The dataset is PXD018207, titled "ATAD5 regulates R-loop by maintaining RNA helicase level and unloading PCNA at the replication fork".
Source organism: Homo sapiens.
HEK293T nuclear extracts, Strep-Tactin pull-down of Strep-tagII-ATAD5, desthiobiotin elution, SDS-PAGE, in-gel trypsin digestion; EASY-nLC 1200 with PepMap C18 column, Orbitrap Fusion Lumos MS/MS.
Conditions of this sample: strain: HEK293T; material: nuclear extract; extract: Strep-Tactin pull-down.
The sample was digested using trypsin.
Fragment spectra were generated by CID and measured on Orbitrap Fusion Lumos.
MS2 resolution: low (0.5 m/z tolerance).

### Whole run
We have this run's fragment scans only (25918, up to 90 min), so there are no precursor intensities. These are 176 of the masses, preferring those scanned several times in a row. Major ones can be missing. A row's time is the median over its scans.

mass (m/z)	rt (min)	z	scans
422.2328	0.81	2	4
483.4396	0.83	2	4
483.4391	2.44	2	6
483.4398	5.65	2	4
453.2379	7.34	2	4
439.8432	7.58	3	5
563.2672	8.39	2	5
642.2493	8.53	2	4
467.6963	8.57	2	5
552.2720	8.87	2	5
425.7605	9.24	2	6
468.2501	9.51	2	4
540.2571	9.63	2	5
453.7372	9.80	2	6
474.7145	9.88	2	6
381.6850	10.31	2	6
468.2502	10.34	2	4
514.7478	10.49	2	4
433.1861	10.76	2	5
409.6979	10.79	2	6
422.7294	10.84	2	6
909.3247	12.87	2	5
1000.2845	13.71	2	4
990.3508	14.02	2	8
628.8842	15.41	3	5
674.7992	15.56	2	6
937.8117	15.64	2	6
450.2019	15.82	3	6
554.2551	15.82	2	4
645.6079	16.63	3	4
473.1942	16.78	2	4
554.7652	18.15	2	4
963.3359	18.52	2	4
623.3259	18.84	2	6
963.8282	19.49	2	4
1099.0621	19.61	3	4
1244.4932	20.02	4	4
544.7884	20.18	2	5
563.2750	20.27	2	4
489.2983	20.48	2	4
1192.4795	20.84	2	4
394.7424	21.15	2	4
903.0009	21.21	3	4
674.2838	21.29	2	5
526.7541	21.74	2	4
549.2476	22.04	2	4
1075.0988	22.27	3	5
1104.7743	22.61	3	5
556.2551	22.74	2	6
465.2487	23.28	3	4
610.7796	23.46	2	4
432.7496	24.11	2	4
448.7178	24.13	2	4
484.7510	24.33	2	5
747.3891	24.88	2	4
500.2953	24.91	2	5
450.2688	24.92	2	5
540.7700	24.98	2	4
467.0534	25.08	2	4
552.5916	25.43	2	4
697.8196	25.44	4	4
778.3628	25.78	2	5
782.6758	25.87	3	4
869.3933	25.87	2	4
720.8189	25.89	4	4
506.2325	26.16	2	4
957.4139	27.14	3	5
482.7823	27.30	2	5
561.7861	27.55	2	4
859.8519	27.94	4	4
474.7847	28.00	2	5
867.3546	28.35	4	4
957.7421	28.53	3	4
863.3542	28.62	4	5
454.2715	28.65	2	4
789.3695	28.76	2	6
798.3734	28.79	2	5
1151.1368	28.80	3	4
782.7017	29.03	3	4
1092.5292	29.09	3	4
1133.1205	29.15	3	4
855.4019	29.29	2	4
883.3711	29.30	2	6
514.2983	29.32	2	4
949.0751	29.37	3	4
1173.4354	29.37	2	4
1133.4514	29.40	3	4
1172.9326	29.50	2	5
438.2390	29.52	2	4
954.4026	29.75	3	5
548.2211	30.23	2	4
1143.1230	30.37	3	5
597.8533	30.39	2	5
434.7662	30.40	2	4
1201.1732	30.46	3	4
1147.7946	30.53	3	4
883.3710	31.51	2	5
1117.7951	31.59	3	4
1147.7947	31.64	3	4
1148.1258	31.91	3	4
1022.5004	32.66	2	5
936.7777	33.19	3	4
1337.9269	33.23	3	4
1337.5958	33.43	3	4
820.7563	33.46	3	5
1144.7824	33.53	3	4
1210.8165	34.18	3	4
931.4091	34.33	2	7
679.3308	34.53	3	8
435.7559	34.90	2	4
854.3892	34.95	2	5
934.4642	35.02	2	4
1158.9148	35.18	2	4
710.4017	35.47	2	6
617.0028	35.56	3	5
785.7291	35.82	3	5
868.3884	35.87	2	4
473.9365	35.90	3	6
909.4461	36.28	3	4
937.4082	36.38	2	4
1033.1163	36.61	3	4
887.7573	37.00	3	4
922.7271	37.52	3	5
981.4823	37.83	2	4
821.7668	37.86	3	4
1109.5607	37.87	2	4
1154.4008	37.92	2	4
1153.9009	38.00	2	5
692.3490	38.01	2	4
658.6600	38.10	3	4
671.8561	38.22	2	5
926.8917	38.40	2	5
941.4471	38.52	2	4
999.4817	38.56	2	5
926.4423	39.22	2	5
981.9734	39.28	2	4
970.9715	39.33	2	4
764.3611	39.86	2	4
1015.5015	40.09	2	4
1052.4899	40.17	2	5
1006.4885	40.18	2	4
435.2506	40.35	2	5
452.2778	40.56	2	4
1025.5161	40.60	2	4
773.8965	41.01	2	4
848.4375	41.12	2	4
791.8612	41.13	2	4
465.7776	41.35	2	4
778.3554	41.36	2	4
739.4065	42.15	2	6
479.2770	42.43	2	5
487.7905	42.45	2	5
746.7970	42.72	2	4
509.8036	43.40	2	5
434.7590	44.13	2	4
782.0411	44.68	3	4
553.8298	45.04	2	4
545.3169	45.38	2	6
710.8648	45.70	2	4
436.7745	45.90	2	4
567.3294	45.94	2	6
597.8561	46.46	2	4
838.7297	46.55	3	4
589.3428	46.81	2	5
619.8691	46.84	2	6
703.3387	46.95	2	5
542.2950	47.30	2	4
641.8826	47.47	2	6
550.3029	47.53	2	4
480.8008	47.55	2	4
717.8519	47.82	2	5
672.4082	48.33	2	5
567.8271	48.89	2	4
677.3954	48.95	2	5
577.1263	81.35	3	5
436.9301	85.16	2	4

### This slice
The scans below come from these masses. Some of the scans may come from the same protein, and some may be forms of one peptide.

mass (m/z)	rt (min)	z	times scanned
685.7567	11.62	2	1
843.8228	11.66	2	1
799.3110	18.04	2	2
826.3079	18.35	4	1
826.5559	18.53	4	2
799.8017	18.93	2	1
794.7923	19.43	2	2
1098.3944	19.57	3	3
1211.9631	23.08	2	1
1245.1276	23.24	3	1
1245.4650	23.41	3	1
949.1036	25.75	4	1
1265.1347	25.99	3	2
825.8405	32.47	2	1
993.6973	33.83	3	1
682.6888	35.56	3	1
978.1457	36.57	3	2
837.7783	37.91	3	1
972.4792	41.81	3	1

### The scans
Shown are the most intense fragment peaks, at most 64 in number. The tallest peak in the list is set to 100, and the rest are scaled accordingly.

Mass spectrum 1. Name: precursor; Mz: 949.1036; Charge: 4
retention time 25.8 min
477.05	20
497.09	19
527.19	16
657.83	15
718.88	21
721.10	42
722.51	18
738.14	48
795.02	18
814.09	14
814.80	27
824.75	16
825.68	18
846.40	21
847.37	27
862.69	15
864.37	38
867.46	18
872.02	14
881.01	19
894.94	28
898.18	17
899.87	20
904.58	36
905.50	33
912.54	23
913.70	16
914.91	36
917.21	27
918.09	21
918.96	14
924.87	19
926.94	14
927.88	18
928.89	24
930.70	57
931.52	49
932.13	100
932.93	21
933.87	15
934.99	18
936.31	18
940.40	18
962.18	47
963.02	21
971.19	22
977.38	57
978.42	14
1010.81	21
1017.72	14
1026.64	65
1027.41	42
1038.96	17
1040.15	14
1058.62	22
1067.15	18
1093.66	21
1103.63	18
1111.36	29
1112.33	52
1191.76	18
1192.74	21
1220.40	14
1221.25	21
Call: VNSC(cam)C(cam)GSVC(cam)SDQGC(cam)GLENC(cam)C(cam)RPSYC(cam)QTTC(cam)C(cam)R isolated at M+1
P(correct): 0.15
Other possibilities: VNSC(cam)C(cam)GSVC(cam)SDQGC(cam)GLEN(deam)C(cam)C(cam)RPSYC(cam)QTTC(cam)C(cam)R - 0.15
Source protein: Keratin-associated protein 4-4 (KRTAP4-4, Q9BYR3) (or a close relative), a common contaminant, if the peptide is right
Assignments (best match):
b15++: 814.80
b8-H2O: 846.40
b8: 864.37
y14++: 962.18
y23+++: 977.38
y15++: 1026.64
b10 or y17++: 1111.36
y18++: 1191.76

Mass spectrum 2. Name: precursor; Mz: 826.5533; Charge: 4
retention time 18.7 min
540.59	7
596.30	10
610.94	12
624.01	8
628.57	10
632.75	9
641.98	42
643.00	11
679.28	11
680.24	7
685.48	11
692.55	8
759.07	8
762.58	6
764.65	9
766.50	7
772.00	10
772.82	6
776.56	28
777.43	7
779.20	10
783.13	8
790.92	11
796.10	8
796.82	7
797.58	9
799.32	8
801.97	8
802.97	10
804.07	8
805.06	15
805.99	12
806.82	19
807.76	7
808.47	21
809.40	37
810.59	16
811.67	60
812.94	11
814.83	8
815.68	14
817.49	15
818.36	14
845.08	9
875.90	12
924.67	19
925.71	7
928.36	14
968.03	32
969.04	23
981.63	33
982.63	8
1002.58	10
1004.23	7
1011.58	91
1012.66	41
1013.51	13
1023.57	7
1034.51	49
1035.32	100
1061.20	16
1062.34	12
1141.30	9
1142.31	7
Call: TTC(cam)C(cam)RPSC(cam)C(cam)VSSC(cam)C(cam)RPQC(cam)C(cam)Q(deam)TTC(cam)C(cam)R
P(correct): 0.20
Other possibilities: TTC(cam)C(cam)RPSC(cam)C(cam)VSSC(cam)C(cam)RPQ(deam)C(cam)C(cam)QTTC(cam)C(cam)R - 0.15
The doubt is over which residue is modified.
Source protein: Keratin-associated protein 4-4 (KRTAP4-4, Q9BYR3) (or a close relative), a common contaminant, if the peptide is right
Assignments (best match):
y4: 596.30
b10++: 641.98
b5: 679.28
b11++: 685.48
y20+++: 875.90
y13++: 924.67
y14++: 968.03
y15++: 1011.58
b8: 1023.57
y23+++: 1034.51
y16++: 1061.20
y17++: 1141.30

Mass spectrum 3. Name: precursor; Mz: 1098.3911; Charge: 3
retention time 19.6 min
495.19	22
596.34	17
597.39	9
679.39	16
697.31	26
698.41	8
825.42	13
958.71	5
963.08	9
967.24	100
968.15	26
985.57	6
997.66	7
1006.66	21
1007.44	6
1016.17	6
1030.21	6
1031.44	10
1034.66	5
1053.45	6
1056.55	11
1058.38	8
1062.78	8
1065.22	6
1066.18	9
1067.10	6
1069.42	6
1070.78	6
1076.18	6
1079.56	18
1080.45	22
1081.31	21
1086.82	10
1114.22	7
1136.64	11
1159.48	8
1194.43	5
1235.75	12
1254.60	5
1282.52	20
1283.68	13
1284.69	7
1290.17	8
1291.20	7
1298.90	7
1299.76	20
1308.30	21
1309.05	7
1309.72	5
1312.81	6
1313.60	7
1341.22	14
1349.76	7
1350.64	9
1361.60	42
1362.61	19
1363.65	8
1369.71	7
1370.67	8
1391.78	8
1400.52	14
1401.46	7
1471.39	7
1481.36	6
Call: TTC(cam)C(cam)RPSC(cam)C(cam)VSSC(cam)C(cam)RPQC(cam)C(triox)QTTC(cam)C(cam)R
P(correct): 0.40
Other possibilities: none in contention
Source protein: Keratin-associated protein 4-4 (KRTAP4-4, Q9BYR3) (or a close relative), a common contaminant, if the peptide is right
Assignments:
y3: 495.19
y4: 596.34
y4 iso1: 597.39
b5: 679.39
y5: 697.31
y5 iso1: 698.41
y6: 825.42
y14++: 963.08
b15++: 967.24
y15++ or b16-H2O++: 1006.66
y23+++: 1031.44
b17++: 1079.56
b18++: 1159.48
a10: 1254.60
b10: 1282.52
b10 iso1: 1283.68
b20-H2O++: 1290.17
y20++: 1308.30
b21++: 1349.76
y10: 1361.60
y10 iso1: 1362.61
b11: 1369.71

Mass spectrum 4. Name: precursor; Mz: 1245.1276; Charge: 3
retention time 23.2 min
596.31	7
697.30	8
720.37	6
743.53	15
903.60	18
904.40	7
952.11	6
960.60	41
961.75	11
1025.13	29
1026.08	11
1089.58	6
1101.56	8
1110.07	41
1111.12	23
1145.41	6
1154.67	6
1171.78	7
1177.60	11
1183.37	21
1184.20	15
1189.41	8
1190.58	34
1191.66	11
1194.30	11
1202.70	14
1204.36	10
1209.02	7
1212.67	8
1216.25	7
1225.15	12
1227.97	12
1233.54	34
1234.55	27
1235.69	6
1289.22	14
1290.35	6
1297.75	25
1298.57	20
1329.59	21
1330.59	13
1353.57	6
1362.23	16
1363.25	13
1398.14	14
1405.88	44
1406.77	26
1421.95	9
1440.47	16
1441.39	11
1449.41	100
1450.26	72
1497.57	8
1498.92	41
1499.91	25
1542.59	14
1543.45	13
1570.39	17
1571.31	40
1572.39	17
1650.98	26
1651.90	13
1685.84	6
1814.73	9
Call: VSSC(cam)C(cam)GSVSSEQSC(cam)GLENC(cam)C(cam)RPSC(cam)C(cam)QTTC(cam)C(cam)R
P(correct): 0.99
Other possibilities: none in contention
Source protein: Keratin-associated protein 4-5 (KRTAP4-5, Q9BYR2) (or a close relative), a common contaminant
Assignments:
y4: 596.31
y5: 697.30
b7-H2O: 720.37
y11++: 743.53
y13++: 903.60
y14++ or y23-H2O+++: 960.60
y15++: 1025.13
y17++: 1110.07
y8: 1145.41
y29+++: 1183.37
b21-H2O++ or b21-NH3++: 1194.30
y19++: 1233.54
y20++: 1297.75
y10: 1329.59
y10 iso1: 1330.59
y21++: 1362.23
y22++: 1405.88
y23++: 1449.41
b14-H2O: 1497.57
y24++: 1498.92
y27++: 1650.98
b16: 1685.84
b17: 1814.73

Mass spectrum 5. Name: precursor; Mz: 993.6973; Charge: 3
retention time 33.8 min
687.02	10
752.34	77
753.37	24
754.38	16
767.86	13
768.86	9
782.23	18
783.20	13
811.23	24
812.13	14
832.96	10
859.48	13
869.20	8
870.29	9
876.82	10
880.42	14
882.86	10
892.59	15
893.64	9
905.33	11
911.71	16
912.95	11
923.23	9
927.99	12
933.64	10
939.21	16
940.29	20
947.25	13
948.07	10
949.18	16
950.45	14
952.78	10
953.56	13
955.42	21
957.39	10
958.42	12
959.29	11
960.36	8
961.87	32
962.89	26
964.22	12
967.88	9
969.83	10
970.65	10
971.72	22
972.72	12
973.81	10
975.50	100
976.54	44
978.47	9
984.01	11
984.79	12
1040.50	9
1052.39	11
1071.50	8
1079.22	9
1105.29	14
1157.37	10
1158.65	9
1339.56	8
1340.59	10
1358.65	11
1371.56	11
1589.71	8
Call: M(ox)TGSC(cam)C(cam)GSTLSSLSYGGGC(cam)C(cam)QPC(cam)C(cam)C(cam)R
P(correct): 0.90
Other possibilities: none in contention
Source protein: Keratin-associated protein 2-3 (KRTAP2-3, P0C7H8) (or a close relative), a common contaminant
Assignments:
y5: 752.34
y5 iso1: 753.37
y13++: 811.23
y6: 880.42
y15++: 911.71
b9-H2O: 940.29
b9: 958.42
b19++: 970.65
y7: 1040.50
b10: 1071.50
b13: 1358.65
y11: 1371.56

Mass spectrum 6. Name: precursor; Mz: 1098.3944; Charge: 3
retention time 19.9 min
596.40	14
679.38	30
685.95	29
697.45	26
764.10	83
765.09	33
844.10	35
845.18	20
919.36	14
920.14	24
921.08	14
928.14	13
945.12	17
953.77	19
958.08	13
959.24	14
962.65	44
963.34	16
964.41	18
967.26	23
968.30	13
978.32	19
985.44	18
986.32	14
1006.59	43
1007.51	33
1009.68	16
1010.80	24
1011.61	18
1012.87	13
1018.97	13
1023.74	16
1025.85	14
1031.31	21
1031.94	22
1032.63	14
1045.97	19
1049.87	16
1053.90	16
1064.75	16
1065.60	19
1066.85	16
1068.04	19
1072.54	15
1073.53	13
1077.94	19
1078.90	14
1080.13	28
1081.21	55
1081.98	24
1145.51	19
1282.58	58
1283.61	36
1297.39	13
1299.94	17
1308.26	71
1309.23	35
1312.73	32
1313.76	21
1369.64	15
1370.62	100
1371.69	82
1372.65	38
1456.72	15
Call: TTC(cam)C(cam)RPSC(cam)C(cam)VSSC(triox)C(cam)RPQC(cam)C(cam)QTTC(cam)C(cam)R
P(correct): 0.85
Other possibilities: none in contention
Source protein: Keratin-associated protein 4-4 (KRTAP4-4, Q9BYR3) (or a close relative), a common contaminant
Assignments:
y4: 596.40
b5: 679.38
y5: 697.45
y11++: 764.10
y12++: 844.10
y13++: 919.36
b15++: 962.65
y7: 985.44
y7 iso1: 986.32
y15++: 1006.59
y23+++: 1031.31
y8: 1145.51
b10: 1282.58
b10 iso1: 1283.61
y20++: 1308.26
b11: 1369.64
y10: 1370.62
y10 iso1: 1371.69
b12: 1456.72

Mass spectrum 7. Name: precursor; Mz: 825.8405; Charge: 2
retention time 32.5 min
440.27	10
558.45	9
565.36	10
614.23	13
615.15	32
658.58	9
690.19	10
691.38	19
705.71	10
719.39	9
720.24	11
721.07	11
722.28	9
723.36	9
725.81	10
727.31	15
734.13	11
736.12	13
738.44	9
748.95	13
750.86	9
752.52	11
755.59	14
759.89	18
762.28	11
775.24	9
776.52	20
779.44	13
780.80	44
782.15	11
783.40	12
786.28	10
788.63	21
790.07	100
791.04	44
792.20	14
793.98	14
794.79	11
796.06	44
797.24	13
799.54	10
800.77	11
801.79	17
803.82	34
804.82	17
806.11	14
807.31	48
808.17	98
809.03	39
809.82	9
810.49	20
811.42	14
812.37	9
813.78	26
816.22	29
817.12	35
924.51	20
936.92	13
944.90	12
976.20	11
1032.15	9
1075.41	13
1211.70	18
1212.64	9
Call: TGSC(cam)C(cam)GSTLSSLSYGGG
P(correct): 0.35
Other possibilities: none in contention
Source protein: Keratin-associated protein 2-3 (KRTAP2-3, P0C7H8) (or a close relative), a common contaminant, if the peptide is right
Assignments:
y5: 440.27
y8: 727.31
precursor-H2O++: 817.12
b9: 924.51
b12: 1211.70
b12 iso1: 1212.64

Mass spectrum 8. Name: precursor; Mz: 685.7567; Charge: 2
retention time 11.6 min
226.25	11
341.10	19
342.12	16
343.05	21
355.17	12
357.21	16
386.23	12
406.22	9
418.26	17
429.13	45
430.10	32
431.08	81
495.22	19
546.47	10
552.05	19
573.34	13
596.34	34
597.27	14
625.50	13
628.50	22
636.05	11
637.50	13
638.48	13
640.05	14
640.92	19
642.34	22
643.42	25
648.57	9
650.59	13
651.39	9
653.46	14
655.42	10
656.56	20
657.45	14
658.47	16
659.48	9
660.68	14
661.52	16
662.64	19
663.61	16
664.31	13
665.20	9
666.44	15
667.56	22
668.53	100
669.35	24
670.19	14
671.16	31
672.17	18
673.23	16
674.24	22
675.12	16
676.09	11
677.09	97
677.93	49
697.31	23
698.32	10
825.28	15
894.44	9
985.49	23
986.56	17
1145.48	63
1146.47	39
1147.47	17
Against scan 6, the neutral mass is about 1922.66 Da lighter. The peaks in common include that scan's y4, y5, y7 and y8.
Call: PQC(cam)C(cam)QTTC(cam)C(cam)R
P(correct): 0.99
Other possibilities: none in contention
Source protein: Keratin-associated protein 4-4 (KRTAP4-4, Q9BYR3) (or a close relative), a common contaminant
Assignments:
b2: 226.25
b3: 386.23
y3: 495.22
y8++: 573.34
y4: 596.34
y4 iso1: 597.27
y9++: 637.50
b5: 674.24
precursor-H2O++: 677.09
y5: 697.31
y5 iso1: 698.32
y6: 825.28
y7: 985.49
y7 iso1: 986.56
y8: 1145.48
y8 iso1: 1146.47

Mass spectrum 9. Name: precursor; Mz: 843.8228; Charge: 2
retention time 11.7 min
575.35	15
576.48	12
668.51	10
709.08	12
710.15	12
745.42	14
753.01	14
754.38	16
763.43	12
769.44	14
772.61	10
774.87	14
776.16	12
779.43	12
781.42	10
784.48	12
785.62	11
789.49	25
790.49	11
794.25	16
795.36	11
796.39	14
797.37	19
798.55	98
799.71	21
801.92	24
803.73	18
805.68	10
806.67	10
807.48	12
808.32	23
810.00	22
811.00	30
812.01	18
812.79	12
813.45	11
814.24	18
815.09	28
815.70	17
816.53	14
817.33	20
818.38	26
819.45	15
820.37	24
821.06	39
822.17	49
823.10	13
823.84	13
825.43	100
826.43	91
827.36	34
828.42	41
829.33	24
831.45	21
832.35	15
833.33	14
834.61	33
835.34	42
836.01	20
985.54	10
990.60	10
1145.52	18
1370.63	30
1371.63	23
Against scan 8, the neutral mass is about 316.13 Da heavier. The peaks in common include that scan's y6, y7 and y8.
Call: C(cam)RPQC(cam)C(cam)QTTC(cam)C(cam)R
P(correct): 0.99
Other possibilities: none in contention
Source protein: Keratin-associated protein 4-4 (KRTAP4-4, Q9BYR3) (or a close relative), a common contaminant
Assignments:
y6-NH3: 808.32
y6: 825.43
precursor-H2O++: 834.61
y7: 985.54
y8: 1145.52
y10: 1370.63
y10 iso1: 1371.63

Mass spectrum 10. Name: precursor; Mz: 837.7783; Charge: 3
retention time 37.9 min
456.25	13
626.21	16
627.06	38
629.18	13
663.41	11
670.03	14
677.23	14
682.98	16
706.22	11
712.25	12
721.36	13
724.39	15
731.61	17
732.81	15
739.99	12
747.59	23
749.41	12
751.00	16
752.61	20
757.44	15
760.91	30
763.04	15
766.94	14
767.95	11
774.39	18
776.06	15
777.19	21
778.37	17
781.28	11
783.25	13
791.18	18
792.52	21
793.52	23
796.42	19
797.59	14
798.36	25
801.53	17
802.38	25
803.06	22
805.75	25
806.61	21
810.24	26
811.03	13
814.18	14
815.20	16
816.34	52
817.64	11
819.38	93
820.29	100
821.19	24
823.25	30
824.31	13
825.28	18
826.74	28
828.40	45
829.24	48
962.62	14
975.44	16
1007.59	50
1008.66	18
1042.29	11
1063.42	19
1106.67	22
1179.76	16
Call: LAAELNKFM(ox)LEKVTEDTSSVLR isolated at M+1
P(correct): 0.40
Other possibilities: none in contention
Source protein: Propionyl-CoA carboxylase alpha chain, mitochondrial (PCCA, P05165), if the peptide is right
Assignments:
b13++ or y19+++: 752.61
b14++: 803.06
y9: 1007.59
y9 iso1: 1008.66
y10: 1106.67

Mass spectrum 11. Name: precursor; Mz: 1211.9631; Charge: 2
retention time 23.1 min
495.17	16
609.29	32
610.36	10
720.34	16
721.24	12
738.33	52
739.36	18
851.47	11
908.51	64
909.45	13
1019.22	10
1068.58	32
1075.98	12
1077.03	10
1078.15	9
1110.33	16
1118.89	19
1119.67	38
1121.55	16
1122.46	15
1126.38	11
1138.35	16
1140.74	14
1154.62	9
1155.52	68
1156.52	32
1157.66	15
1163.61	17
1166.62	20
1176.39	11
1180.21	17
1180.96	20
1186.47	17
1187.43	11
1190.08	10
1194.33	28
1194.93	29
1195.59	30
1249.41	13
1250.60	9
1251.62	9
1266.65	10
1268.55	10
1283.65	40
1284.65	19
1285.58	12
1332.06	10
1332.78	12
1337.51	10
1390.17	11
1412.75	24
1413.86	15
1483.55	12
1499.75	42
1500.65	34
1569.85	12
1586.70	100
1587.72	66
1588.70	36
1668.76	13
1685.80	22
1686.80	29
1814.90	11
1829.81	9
Call: VSSC(cam)C(cam)GSVSSEQSC(cam)GLENC(cam)C(cam)R
P(correct): 0.99
Other possibilities: none in contention
Source protein: Keratin-associated protein 4-5 (KRTAP4-5, Q9BYR2) (or a close relative), a common contaminant
Assignments:
y3: 495.17
y4: 609.29
y4 iso1: 610.36
b7-H2O or y5-H2O: 720.34
b7 or y5: 738.33
y6: 851.47
y7: 908.51
y7 iso1: 909.45
y8: 1068.58
y9: 1155.52
y9 iso1: 1156.52
b12: 1268.55
y10: 1283.65
y10 iso1: 1284.65
y11: 1412.75
y11 iso1: 1413.86
y12: 1499.75
y12 iso1: 1500.65
y13: 1586.70
y13 iso1: 1587.72
b16-NH3 or y14-NH3: 1668.76
y14 or b16: 1685.80
b17: 1814.90
y16: 1829.81

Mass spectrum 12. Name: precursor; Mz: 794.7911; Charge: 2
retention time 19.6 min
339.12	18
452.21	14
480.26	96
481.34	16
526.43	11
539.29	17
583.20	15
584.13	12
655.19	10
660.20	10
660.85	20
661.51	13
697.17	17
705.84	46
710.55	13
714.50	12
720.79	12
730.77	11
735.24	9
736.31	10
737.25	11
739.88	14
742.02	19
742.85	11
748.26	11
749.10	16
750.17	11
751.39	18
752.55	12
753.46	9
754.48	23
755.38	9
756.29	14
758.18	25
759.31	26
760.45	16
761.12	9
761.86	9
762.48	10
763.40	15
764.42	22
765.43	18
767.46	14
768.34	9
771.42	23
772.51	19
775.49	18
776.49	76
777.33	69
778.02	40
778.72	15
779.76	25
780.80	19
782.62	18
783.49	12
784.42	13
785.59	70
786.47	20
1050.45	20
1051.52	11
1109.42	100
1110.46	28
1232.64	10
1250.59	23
Call: C(cam)YRPHC(triox)GQSLC(cam)C(cam)
P(correct): 0.65
Other possibilities: none in contention
Source protein: Keratin-associated protein 4-4 (KRTAP4-4, Q9BYR3) (or a close relative), a common contaminant, if the peptide is right
Assignments:
y2: 339.12
y3 or a3: 452.21
b3: 480.26
b3 iso1: 481.34
y4: 539.29
b11++ or y11-H2O++: 705.84
b5: 714.50
precursor-H2O++: 785.59
b8: 1050.45
b8 iso1: 1051.52
y9: 1109.42
y9 iso1: 1110.46
b10-H2O: 1232.64
b10: 1250.59

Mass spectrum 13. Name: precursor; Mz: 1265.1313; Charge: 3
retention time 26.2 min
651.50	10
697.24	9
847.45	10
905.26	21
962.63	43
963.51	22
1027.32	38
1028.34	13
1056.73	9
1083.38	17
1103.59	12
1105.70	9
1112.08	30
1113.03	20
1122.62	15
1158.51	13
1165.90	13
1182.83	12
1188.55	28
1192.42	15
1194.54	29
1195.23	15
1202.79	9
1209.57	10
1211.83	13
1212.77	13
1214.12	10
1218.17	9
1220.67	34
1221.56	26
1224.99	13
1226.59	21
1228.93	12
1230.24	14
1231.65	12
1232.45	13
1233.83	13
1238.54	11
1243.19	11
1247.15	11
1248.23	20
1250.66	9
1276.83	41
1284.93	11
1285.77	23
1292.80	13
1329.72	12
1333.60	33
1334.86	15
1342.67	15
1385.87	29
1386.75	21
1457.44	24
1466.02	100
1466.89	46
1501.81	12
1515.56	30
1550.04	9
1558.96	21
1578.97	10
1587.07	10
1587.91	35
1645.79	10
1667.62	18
Call: VNSC(cam)C(cam)GSVC(cam)SDQGC(cam)GLENC(cam)C(cam)RPSYC(cam)Q(deam)TTC(cam)C(cam)R
P(correct): 0.85
Other possibilities: VNSC(cam)C(cam)GSVC(cam)SDQGC(cam)GLEN(deam)C(cam)C(cam)RPSYC(cam)QTTC(cam)C(cam)R - 0.05
The doubt is over which residue is modified.
Source protein: Keratin-associated protein 4-4 (KRTAP4-4, Q9BYR3) (or a close relative), a common contaminant
Assignments (best match):
y5: 697.24
y14++: 962.63
y15++: 1027.32
y16++ or a10: 1083.38
y17++ or y27+++: 1112.08
y18++: 1192.42
y19++: 1220.67
y30+++: 1232.45
y20++: 1284.93
y10: 1333.60
y22++: 1385.87
y23++: 1466.02
y24++: 1515.56
y25++: 1558.96
y26++: 1587.07

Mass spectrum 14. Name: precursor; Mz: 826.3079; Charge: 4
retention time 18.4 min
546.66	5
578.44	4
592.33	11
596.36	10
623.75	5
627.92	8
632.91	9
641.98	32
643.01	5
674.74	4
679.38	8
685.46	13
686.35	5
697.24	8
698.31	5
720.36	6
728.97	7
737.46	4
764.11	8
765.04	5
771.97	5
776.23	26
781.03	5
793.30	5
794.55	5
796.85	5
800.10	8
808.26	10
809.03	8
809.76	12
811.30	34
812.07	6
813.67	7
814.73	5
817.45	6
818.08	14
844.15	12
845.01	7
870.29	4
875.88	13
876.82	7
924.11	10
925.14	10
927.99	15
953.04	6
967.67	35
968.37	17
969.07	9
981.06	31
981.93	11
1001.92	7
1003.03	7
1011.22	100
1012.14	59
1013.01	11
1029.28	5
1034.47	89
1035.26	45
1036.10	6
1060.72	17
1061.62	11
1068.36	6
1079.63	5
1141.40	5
Compared with scan 6, the neutral mass is about 9.04 Da heavier. The peaks in common include scan 6's y4, y5 and y12++. Moved by the same mass, divided by the ion's charge: that scan's y13++ to 924.11, y15++ to 1011.22, y23+++ to 1034.47.
Call: TTC(cam)C(cam)RPSC(cam)C(cam)VSSC(cam)C(cam)RPQC(cam)C(cam)QTTC(cam)C(cam)R
P(correct): 0.99
Other possibilities: none in contention
Source protein: Keratin-associated protein 4-4 (KRTAP4-4, Q9BYR3) (or a close relative), a common contaminant
Assignments:
b9++: 592.33
y4: 596.36
b10++: 641.98
b5 or y5-H2O: 679.38
b11++: 685.46
y5: 697.24
y5 iso1: 698.31
b12++: 728.97
b6: 776.23
y12++: 844.15
y13++: 924.11
y14++: 967.67
y7-NH3: 968.37
y22+++: 981.06
y15++: 1011.22
y23+++: 1034.47
y16++: 1060.72
b17++: 1079.63

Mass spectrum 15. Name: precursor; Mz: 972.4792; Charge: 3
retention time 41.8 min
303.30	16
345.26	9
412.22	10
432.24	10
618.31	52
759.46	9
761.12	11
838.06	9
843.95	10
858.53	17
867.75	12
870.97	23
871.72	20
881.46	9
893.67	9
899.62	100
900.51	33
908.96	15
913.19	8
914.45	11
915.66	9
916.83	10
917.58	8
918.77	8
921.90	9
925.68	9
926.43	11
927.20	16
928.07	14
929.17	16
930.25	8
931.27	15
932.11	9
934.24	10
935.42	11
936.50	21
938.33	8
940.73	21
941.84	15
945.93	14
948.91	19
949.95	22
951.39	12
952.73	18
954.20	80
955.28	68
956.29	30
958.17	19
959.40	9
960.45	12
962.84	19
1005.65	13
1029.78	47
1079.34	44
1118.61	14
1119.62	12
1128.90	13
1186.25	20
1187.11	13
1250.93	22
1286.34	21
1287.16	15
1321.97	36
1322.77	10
Call: C(cam)LAAEDVVFIGPDTHAIQAMGDKIESK
P(correct): 0.90
Other possibilities: none in contention
Source protein: Propionyl-CoA carboxylase alpha chain, mitochondrial (PCCA, P05165)
Assignments:
b3: 345.26
b7 or y7-NH3: 759.46
b8: 858.53
y16++: 870.97
y17++: 899.62
y26-H2O+++: 913.19
y9-H2O or b18-H2O++: 960.45
y19++: 1029.78
y20++: 1079.34
b10: 1118.61
b10 iso1: 1119.62
y21++: 1128.90
y22++: 1186.25
y23++: 1250.93
y24++: 1286.34
y25++: 1321.97

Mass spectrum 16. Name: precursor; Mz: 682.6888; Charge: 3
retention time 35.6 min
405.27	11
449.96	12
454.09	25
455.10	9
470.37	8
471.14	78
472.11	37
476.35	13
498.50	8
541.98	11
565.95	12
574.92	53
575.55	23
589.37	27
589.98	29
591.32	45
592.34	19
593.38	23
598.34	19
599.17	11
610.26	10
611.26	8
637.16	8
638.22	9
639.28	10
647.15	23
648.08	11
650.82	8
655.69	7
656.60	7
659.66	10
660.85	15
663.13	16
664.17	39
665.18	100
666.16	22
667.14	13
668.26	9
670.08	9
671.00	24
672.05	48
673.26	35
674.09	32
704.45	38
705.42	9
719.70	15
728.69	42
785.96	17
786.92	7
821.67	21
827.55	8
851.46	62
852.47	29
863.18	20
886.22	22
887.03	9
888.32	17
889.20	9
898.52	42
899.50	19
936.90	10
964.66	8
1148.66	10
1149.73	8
Call: NQKVVEEAPSIFLDAETR
P(correct): 0.99
Other possibilities: none in contention
Source protein: Propionyl-CoA carboxylase alpha chain, mitochondrial (PCCA, P05165)
Assignments:
y3: 405.27
b8++: 449.96
b4: 470.37
y4: 476.35
b9++: 498.50
b10++: 541.98
y10++: 574.92
y5: 591.32
y5 iso1: 592.34
b11++: 598.34
y11++: 610.26
b12++: 672.05
y6: 704.45
y6 iso1: 705.42
b13++: 728.69
b14++: 785.96
b15++: 821.67
b7: 827.55
y7: 851.46
y7 iso1: 852.47
b16++: 886.22
b8: 898.52
b8 iso1: 899.50
b17++: 936.90
y8: 964.66
y10: 1148.66
y10 iso1: 1149.73

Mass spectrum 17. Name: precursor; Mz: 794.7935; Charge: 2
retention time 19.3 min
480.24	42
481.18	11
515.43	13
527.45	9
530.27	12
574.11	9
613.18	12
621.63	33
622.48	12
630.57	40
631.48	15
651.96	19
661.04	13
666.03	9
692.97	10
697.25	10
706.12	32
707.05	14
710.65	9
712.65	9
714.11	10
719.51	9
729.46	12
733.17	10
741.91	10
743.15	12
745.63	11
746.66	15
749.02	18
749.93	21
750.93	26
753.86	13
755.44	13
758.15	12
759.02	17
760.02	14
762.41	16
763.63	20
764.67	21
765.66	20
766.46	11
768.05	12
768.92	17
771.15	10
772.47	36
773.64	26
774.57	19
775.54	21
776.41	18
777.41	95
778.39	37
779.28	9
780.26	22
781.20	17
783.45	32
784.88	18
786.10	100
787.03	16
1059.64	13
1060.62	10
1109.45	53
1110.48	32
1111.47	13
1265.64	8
Call: C(cam)YRPHC(cam)GQSLC(triox)C(cam)
P(correct): 0.90
Other possibilities: none in contention
Source protein: Keratin-associated protein 4-4 (KRTAP4-4, Q9BYR3) (or a close relative), a common contaminant
Assignments:
b3: 480.24
b3 iso1: 481.18
y4: 530.27
b10++: 630.57
b5-NH3 or y6-H2O: 697.25
b11++ or y11-H2O++: 706.12
precursor-H2O++: 786.10
y9: 1109.45
y9 iso1: 1110.48
y10: 1265.64

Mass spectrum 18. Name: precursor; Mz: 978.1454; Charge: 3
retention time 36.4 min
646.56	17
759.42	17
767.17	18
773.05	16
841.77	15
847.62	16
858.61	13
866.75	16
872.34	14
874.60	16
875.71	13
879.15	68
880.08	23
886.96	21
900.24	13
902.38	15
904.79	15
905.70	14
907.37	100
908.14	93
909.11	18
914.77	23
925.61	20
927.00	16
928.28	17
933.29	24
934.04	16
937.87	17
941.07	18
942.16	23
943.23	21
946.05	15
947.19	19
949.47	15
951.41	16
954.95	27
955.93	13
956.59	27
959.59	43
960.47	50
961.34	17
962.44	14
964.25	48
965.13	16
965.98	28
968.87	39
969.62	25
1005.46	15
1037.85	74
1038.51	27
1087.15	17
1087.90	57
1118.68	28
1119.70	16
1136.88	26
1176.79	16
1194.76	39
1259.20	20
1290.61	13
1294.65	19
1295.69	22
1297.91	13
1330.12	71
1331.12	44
Call: C(cam)LAAEDVVFIGPDTHAIQAM(ox)GDKIESK isolated at M+1
P(correct): 0.40
Other possibilities: C(cam)LAAEDVVFIGPDTHAIQ(deam)AM(ox)GDKIESK - 0.30
The extra dalton could be deamidation or an isotope peak.
Source protein: Propionyl-CoA carboxylase alpha chain, mitochondrial (PCCA, P05165), if the peptide is right
Assignments (best match):
b7 or y7-NH3: 759.42
y14++: 773.05
y16++: 879.15
y17++: 907.37
b18-H2O++: 960.47
y18++: 964.25
b9: 1005.46
y19++: 1037.85
y20++: 1087.15
b10: 1118.68
b10 iso1: 1119.70
y21++: 1136.88
y25++: 1330.12

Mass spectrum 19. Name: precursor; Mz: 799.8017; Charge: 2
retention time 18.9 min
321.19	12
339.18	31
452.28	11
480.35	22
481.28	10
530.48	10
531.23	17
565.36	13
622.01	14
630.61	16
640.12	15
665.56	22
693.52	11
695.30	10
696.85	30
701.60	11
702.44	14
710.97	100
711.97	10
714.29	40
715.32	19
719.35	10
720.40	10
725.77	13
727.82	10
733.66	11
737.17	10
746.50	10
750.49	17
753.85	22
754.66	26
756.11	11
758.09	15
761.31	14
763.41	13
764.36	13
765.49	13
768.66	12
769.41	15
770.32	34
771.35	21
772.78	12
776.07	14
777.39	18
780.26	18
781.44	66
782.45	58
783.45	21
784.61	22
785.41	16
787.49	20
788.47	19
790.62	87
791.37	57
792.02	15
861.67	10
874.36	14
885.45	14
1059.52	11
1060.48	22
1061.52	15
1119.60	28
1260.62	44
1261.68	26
Call: C(cam)YRPHC(cam)GQ(deam)SLC(cam)C(cam)
P(correct): 0.95
Other possibilities: none in contention
Source protein: Keratin-associated protein 4-4 (KRTAP4-4, Q9BYR3) (or a close relative), a common contaminant
Assignments:
y2-H2O: 321.19
y2: 339.18
y3 or a3: 452.28
b3: 480.35
b3 iso1: 481.28
b11++ or y11-H2O++: 710.97
b5: 714.29
b5 iso1: 715.32
precursor-H2O++: 790.62
b6: 874.36
y7: 885.45
b8: 1060.48
b8 iso1: 1061.52
b10: 1260.62
b10 iso1: 1261.68

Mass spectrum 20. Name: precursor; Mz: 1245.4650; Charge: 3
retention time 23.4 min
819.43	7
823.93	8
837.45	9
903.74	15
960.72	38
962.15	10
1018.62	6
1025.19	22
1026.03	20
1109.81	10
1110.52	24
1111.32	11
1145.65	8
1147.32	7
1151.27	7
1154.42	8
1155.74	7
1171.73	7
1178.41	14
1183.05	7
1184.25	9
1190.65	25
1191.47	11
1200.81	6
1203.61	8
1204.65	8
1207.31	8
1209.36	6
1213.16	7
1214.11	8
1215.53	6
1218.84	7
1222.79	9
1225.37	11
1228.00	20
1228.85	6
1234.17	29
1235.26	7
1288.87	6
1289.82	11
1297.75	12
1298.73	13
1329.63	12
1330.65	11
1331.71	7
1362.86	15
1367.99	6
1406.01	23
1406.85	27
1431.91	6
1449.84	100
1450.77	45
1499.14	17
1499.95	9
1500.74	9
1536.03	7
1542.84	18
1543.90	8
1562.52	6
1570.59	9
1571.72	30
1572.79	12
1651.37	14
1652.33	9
Call: VSSC(cam)C(cam)GSVSSEQSC(cam)GLEN(deam)C(cam)C(cam)RPSC(cam)C(cam)QTTC(cam)C(cam)R
P(correct): 0.45
Other possibilities: VSSC(cam)C(cam)GSVSSEQSC(cam)GLENC(cam)C(cam)RPSC(cam)C(cam)Q(deam)TTC(cam)C(cam)R - 0.40
The doubt is over which residue is modified.
Source protein: Keratin-associated protein 4-5 (KRTAP4-5, Q9BYR2) (or a close relative), a common contaminant
Assignments (best match):
b8-H2O: 819.43
b8: 837.45
y14++ or y23-H2O+++: 960.72
y17++: 1110.52
y18++: 1190.65
b21++: 1203.61
y19++: 1234.17
y10: 1329.63
y10 iso1: 1330.65
y21++: 1362.86
y22++: 1406.01
y23++: 1449.84
y24++: 1499.14
y25++: 1542.84
y27++: 1651.37

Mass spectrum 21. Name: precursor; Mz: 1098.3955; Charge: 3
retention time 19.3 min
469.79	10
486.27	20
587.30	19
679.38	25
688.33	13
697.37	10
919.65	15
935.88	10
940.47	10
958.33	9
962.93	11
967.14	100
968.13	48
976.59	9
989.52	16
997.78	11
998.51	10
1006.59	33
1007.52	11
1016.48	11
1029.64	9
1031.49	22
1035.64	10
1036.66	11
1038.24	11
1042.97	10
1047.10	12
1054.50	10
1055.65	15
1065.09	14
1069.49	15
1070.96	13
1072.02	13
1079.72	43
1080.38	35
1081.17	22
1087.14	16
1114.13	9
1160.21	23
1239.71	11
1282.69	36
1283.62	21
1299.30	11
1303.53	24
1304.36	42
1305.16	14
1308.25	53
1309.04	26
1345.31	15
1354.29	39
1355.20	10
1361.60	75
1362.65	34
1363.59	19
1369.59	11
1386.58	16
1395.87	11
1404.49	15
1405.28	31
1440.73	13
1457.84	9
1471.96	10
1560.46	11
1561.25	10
Same precursor as scan 6. A modification may sit on another residue here, which would move the fragments between the two sites. Recurring here: that scan's b5, b10, b11, y13++, y15++ and y20++.
Call: TTC(cam)C(cam)RPSC(cam)C(cam)VSSC(cam)C(cam)RPQC(cam)C(cam)QTTC(cam)C(triox)R
P(correct): 0.90
Other possibilities: none in contention
Source protein: Keratin-associated protein 4-4 (KRTAP4-4, Q9BYR3) (or a close relative), a common contaminant
Assignments:
y3: 486.27
y4: 587.30
b5: 679.38
y5: 688.33
y13++: 919.65
y14++: 962.93
b15++: 967.14
y15++: 1006.59
y16-H2O++: 1047.10
y24+++: 1065.09
b17++: 1079.72
b19++: 1239.71
b10: 1282.69
b10 iso1: 1283.62
b20++: 1303.53
y20++: 1308.25
b21-H2O++: 1345.31
b21++: 1354.29
y10: 1361.60
y10 iso1: 1362.65
b11: 1369.59
b22-H2O++: 1395.87
b22++: 1404.49
b24++: 1560.46

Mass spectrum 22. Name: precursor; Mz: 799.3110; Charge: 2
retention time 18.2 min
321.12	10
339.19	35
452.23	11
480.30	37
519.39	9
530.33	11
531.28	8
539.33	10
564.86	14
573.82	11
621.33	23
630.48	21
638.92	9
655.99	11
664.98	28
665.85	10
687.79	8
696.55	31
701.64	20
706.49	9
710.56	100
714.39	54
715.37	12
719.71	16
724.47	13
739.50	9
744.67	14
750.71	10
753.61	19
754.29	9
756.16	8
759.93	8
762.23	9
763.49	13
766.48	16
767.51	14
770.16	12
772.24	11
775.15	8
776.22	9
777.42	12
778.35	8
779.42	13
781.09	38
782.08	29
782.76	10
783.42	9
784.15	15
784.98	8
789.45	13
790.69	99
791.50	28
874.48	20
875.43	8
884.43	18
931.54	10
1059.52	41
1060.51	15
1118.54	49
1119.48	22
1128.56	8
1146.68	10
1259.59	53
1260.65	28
Relative to scan 19, the neutral mass is about 0.98 Da lighter. The peaks in common include that scan's b3, b5, b6 and y2.
Call: C(cam)YRPHC(cam)GQSLC(cam)C(cam)
P(correct): 0.99
Other possibilities: none in contention
Source protein: Keratin-associated protein 4-4 (KRTAP4-4, Q9BYR3) (or a close relative), a common contaminant
Assignments:
y2-H2O: 321.12
y2: 339.19
y3: 452.23
b3: 480.30
y4: 539.33
b10++: 630.48
b5-H2O: 696.55
b11++ or y11-H2O++: 710.56
b5: 714.39
b5 iso1: 715.37
y6: 724.47
precursor-H2O++: 790.69
b6: 874.48
b6 iso1: 875.43
y7: 884.43
b7: 931.54
b8: 1059.52
b8 iso1: 1060.51
y9: 1118.54
y9 iso1: 1119.48
b9-H2O: 1128.56
b9: 1146.68
b10: 1259.59
b10 iso1: 1260.65

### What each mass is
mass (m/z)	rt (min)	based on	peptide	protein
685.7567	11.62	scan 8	PQC(cam)C(cam)QTTC(cam)C(cam)R	KRTAP4-4 (or a close relative), a contaminant
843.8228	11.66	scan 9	C(cam)RPQC(cam)C(cam)QTTC(cam)C(cam)R	KRTAP4-4 (or a close relative), a contaminant
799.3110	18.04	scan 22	C(cam)YRPHC(cam)GQSLC(cam)C(cam)	KRTAP4-4 (or a close relative), a contaminant
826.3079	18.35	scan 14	TTC(cam)C(cam)RPSC(cam)C(cam)VSSC(cam)C(cam)RPQC(cam)C(cam)QTTC(cam)C(cam)R	KRTAP4-4 (or a close relative), a contaminant
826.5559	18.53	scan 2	TTC(cam)C(cam)RPSC(cam)C(cam)VSSC(cam)C(cam)RPQC(cam)C(cam)Q(deam)TTC(cam)C(cam)R (only a guess)	KRTAP4-4 (or a close relative), a contaminant, if the peptide is right
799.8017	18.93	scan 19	C(cam)YRPHC(cam)GQ(deam)SLC(cam)C(cam)	KRTAP4-4 (or a close relative), a contaminant
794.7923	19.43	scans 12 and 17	C(cam)YRPHC(cam)GQSLC(triox)C(cam)	KRTAP4-4 (or a close relative), a contaminant
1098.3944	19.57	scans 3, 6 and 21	TTC(cam)C(cam)RPSC(cam)C(cam)VSSC(cam)C(cam)RPQC(cam)C(cam)QTTC(cam)C(triox)R	KRTAP4-4 (or a close relative), a contaminant
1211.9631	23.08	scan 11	VSSC(cam)C(cam)GSVSSEQSC(cam)GLENC(cam)C(cam)R	KRTAP4-5 (or a close relative), a contaminant
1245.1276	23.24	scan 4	VSSC(cam)C(cam)GSVSSEQSC(cam)GLENC(cam)C(cam)RPSC(cam)C(cam)QTTC(cam)C(cam)R	KRTAP4-5 (or a close relative), a contaminant
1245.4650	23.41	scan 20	VSSC(cam)C(cam)GSVSSEQSC(cam)GLEN(deam)C(cam)C(cam)RPSC(cam)C(cam)QTTC(cam)C(cam)R (site uncertain)	KRTAP4-5 (or a close relative), a contaminant
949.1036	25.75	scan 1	VNSC(cam)C(cam)GSVC(cam)SDQGC(cam)GLENC(cam)C(cam)RPSYC(cam)QTTC(cam)C(cam)R isolated at M+1 (only a guess)	KRTAP4-4 (or a close relative), a contaminant, if the peptide is right
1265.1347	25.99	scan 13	VNSC(cam)C(cam)GSVC(cam)SDQGC(cam)GLENC(cam)C(cam)RPSYC(cam)Q(deam)TTC(cam)C(cam)R (site uncertain)	KRTAP4-4 (or a close relative), a contaminant
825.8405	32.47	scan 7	TGSC(cam)C(cam)GSTLSSLSYGGG (only a guess)	KRTAP2-3 (or a close relative), a contaminant, if the peptide is right
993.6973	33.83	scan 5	M(ox)TGSC(cam)C(cam)GSTLSSLSYGGGC(cam)C(cam)QPC(cam)C(cam)C(cam)R	KRTAP2-3 (or a close relative), a contaminant
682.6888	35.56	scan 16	NQKVVEEAPSIFLDAETR	PCCA
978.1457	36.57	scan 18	C(cam)LAAEDVVFIGPDTHAIQAM(ox)GDKIESK isolated at M+1 (only a guess)	PCCA, if the peptide is right
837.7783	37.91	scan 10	LAAELNKFM(ox)LEKVTEDTSSVLR isolated at M+1 (only a guess)	PCCA, if the peptide is right
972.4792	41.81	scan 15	C(cam)LAAEDVVFIGPDTHAIQAMGDKIESK	PCCA

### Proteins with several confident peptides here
- Scans 4, 11 and 20: 2 peptides of Keratin-associated protein 4-5 (KRTAP4-5, Q9BYR2), a common contaminant. These scans cover residues 2-32 of its 181 residues.
- Scans 6, 8, 9, 13, 14, 17, 19, 21 and 22: 5 peptides of Keratin-associated protein 4-4 (KRTAP4-4, Q9BYR3), a common contaminant. These scans cover residues 2-57 and 155-166 of its 166 residues. Scans 1, 2, 3 and 12 may belong here too.
- Scans 15 and 16: 2 peptides of Propionyl-CoA carboxylase alpha chain, mitochondrial (PCCA, P05165). These scans cover residues 155-181 and 296-313 of its 728 residues. Scans 10 and 18 may belong here too.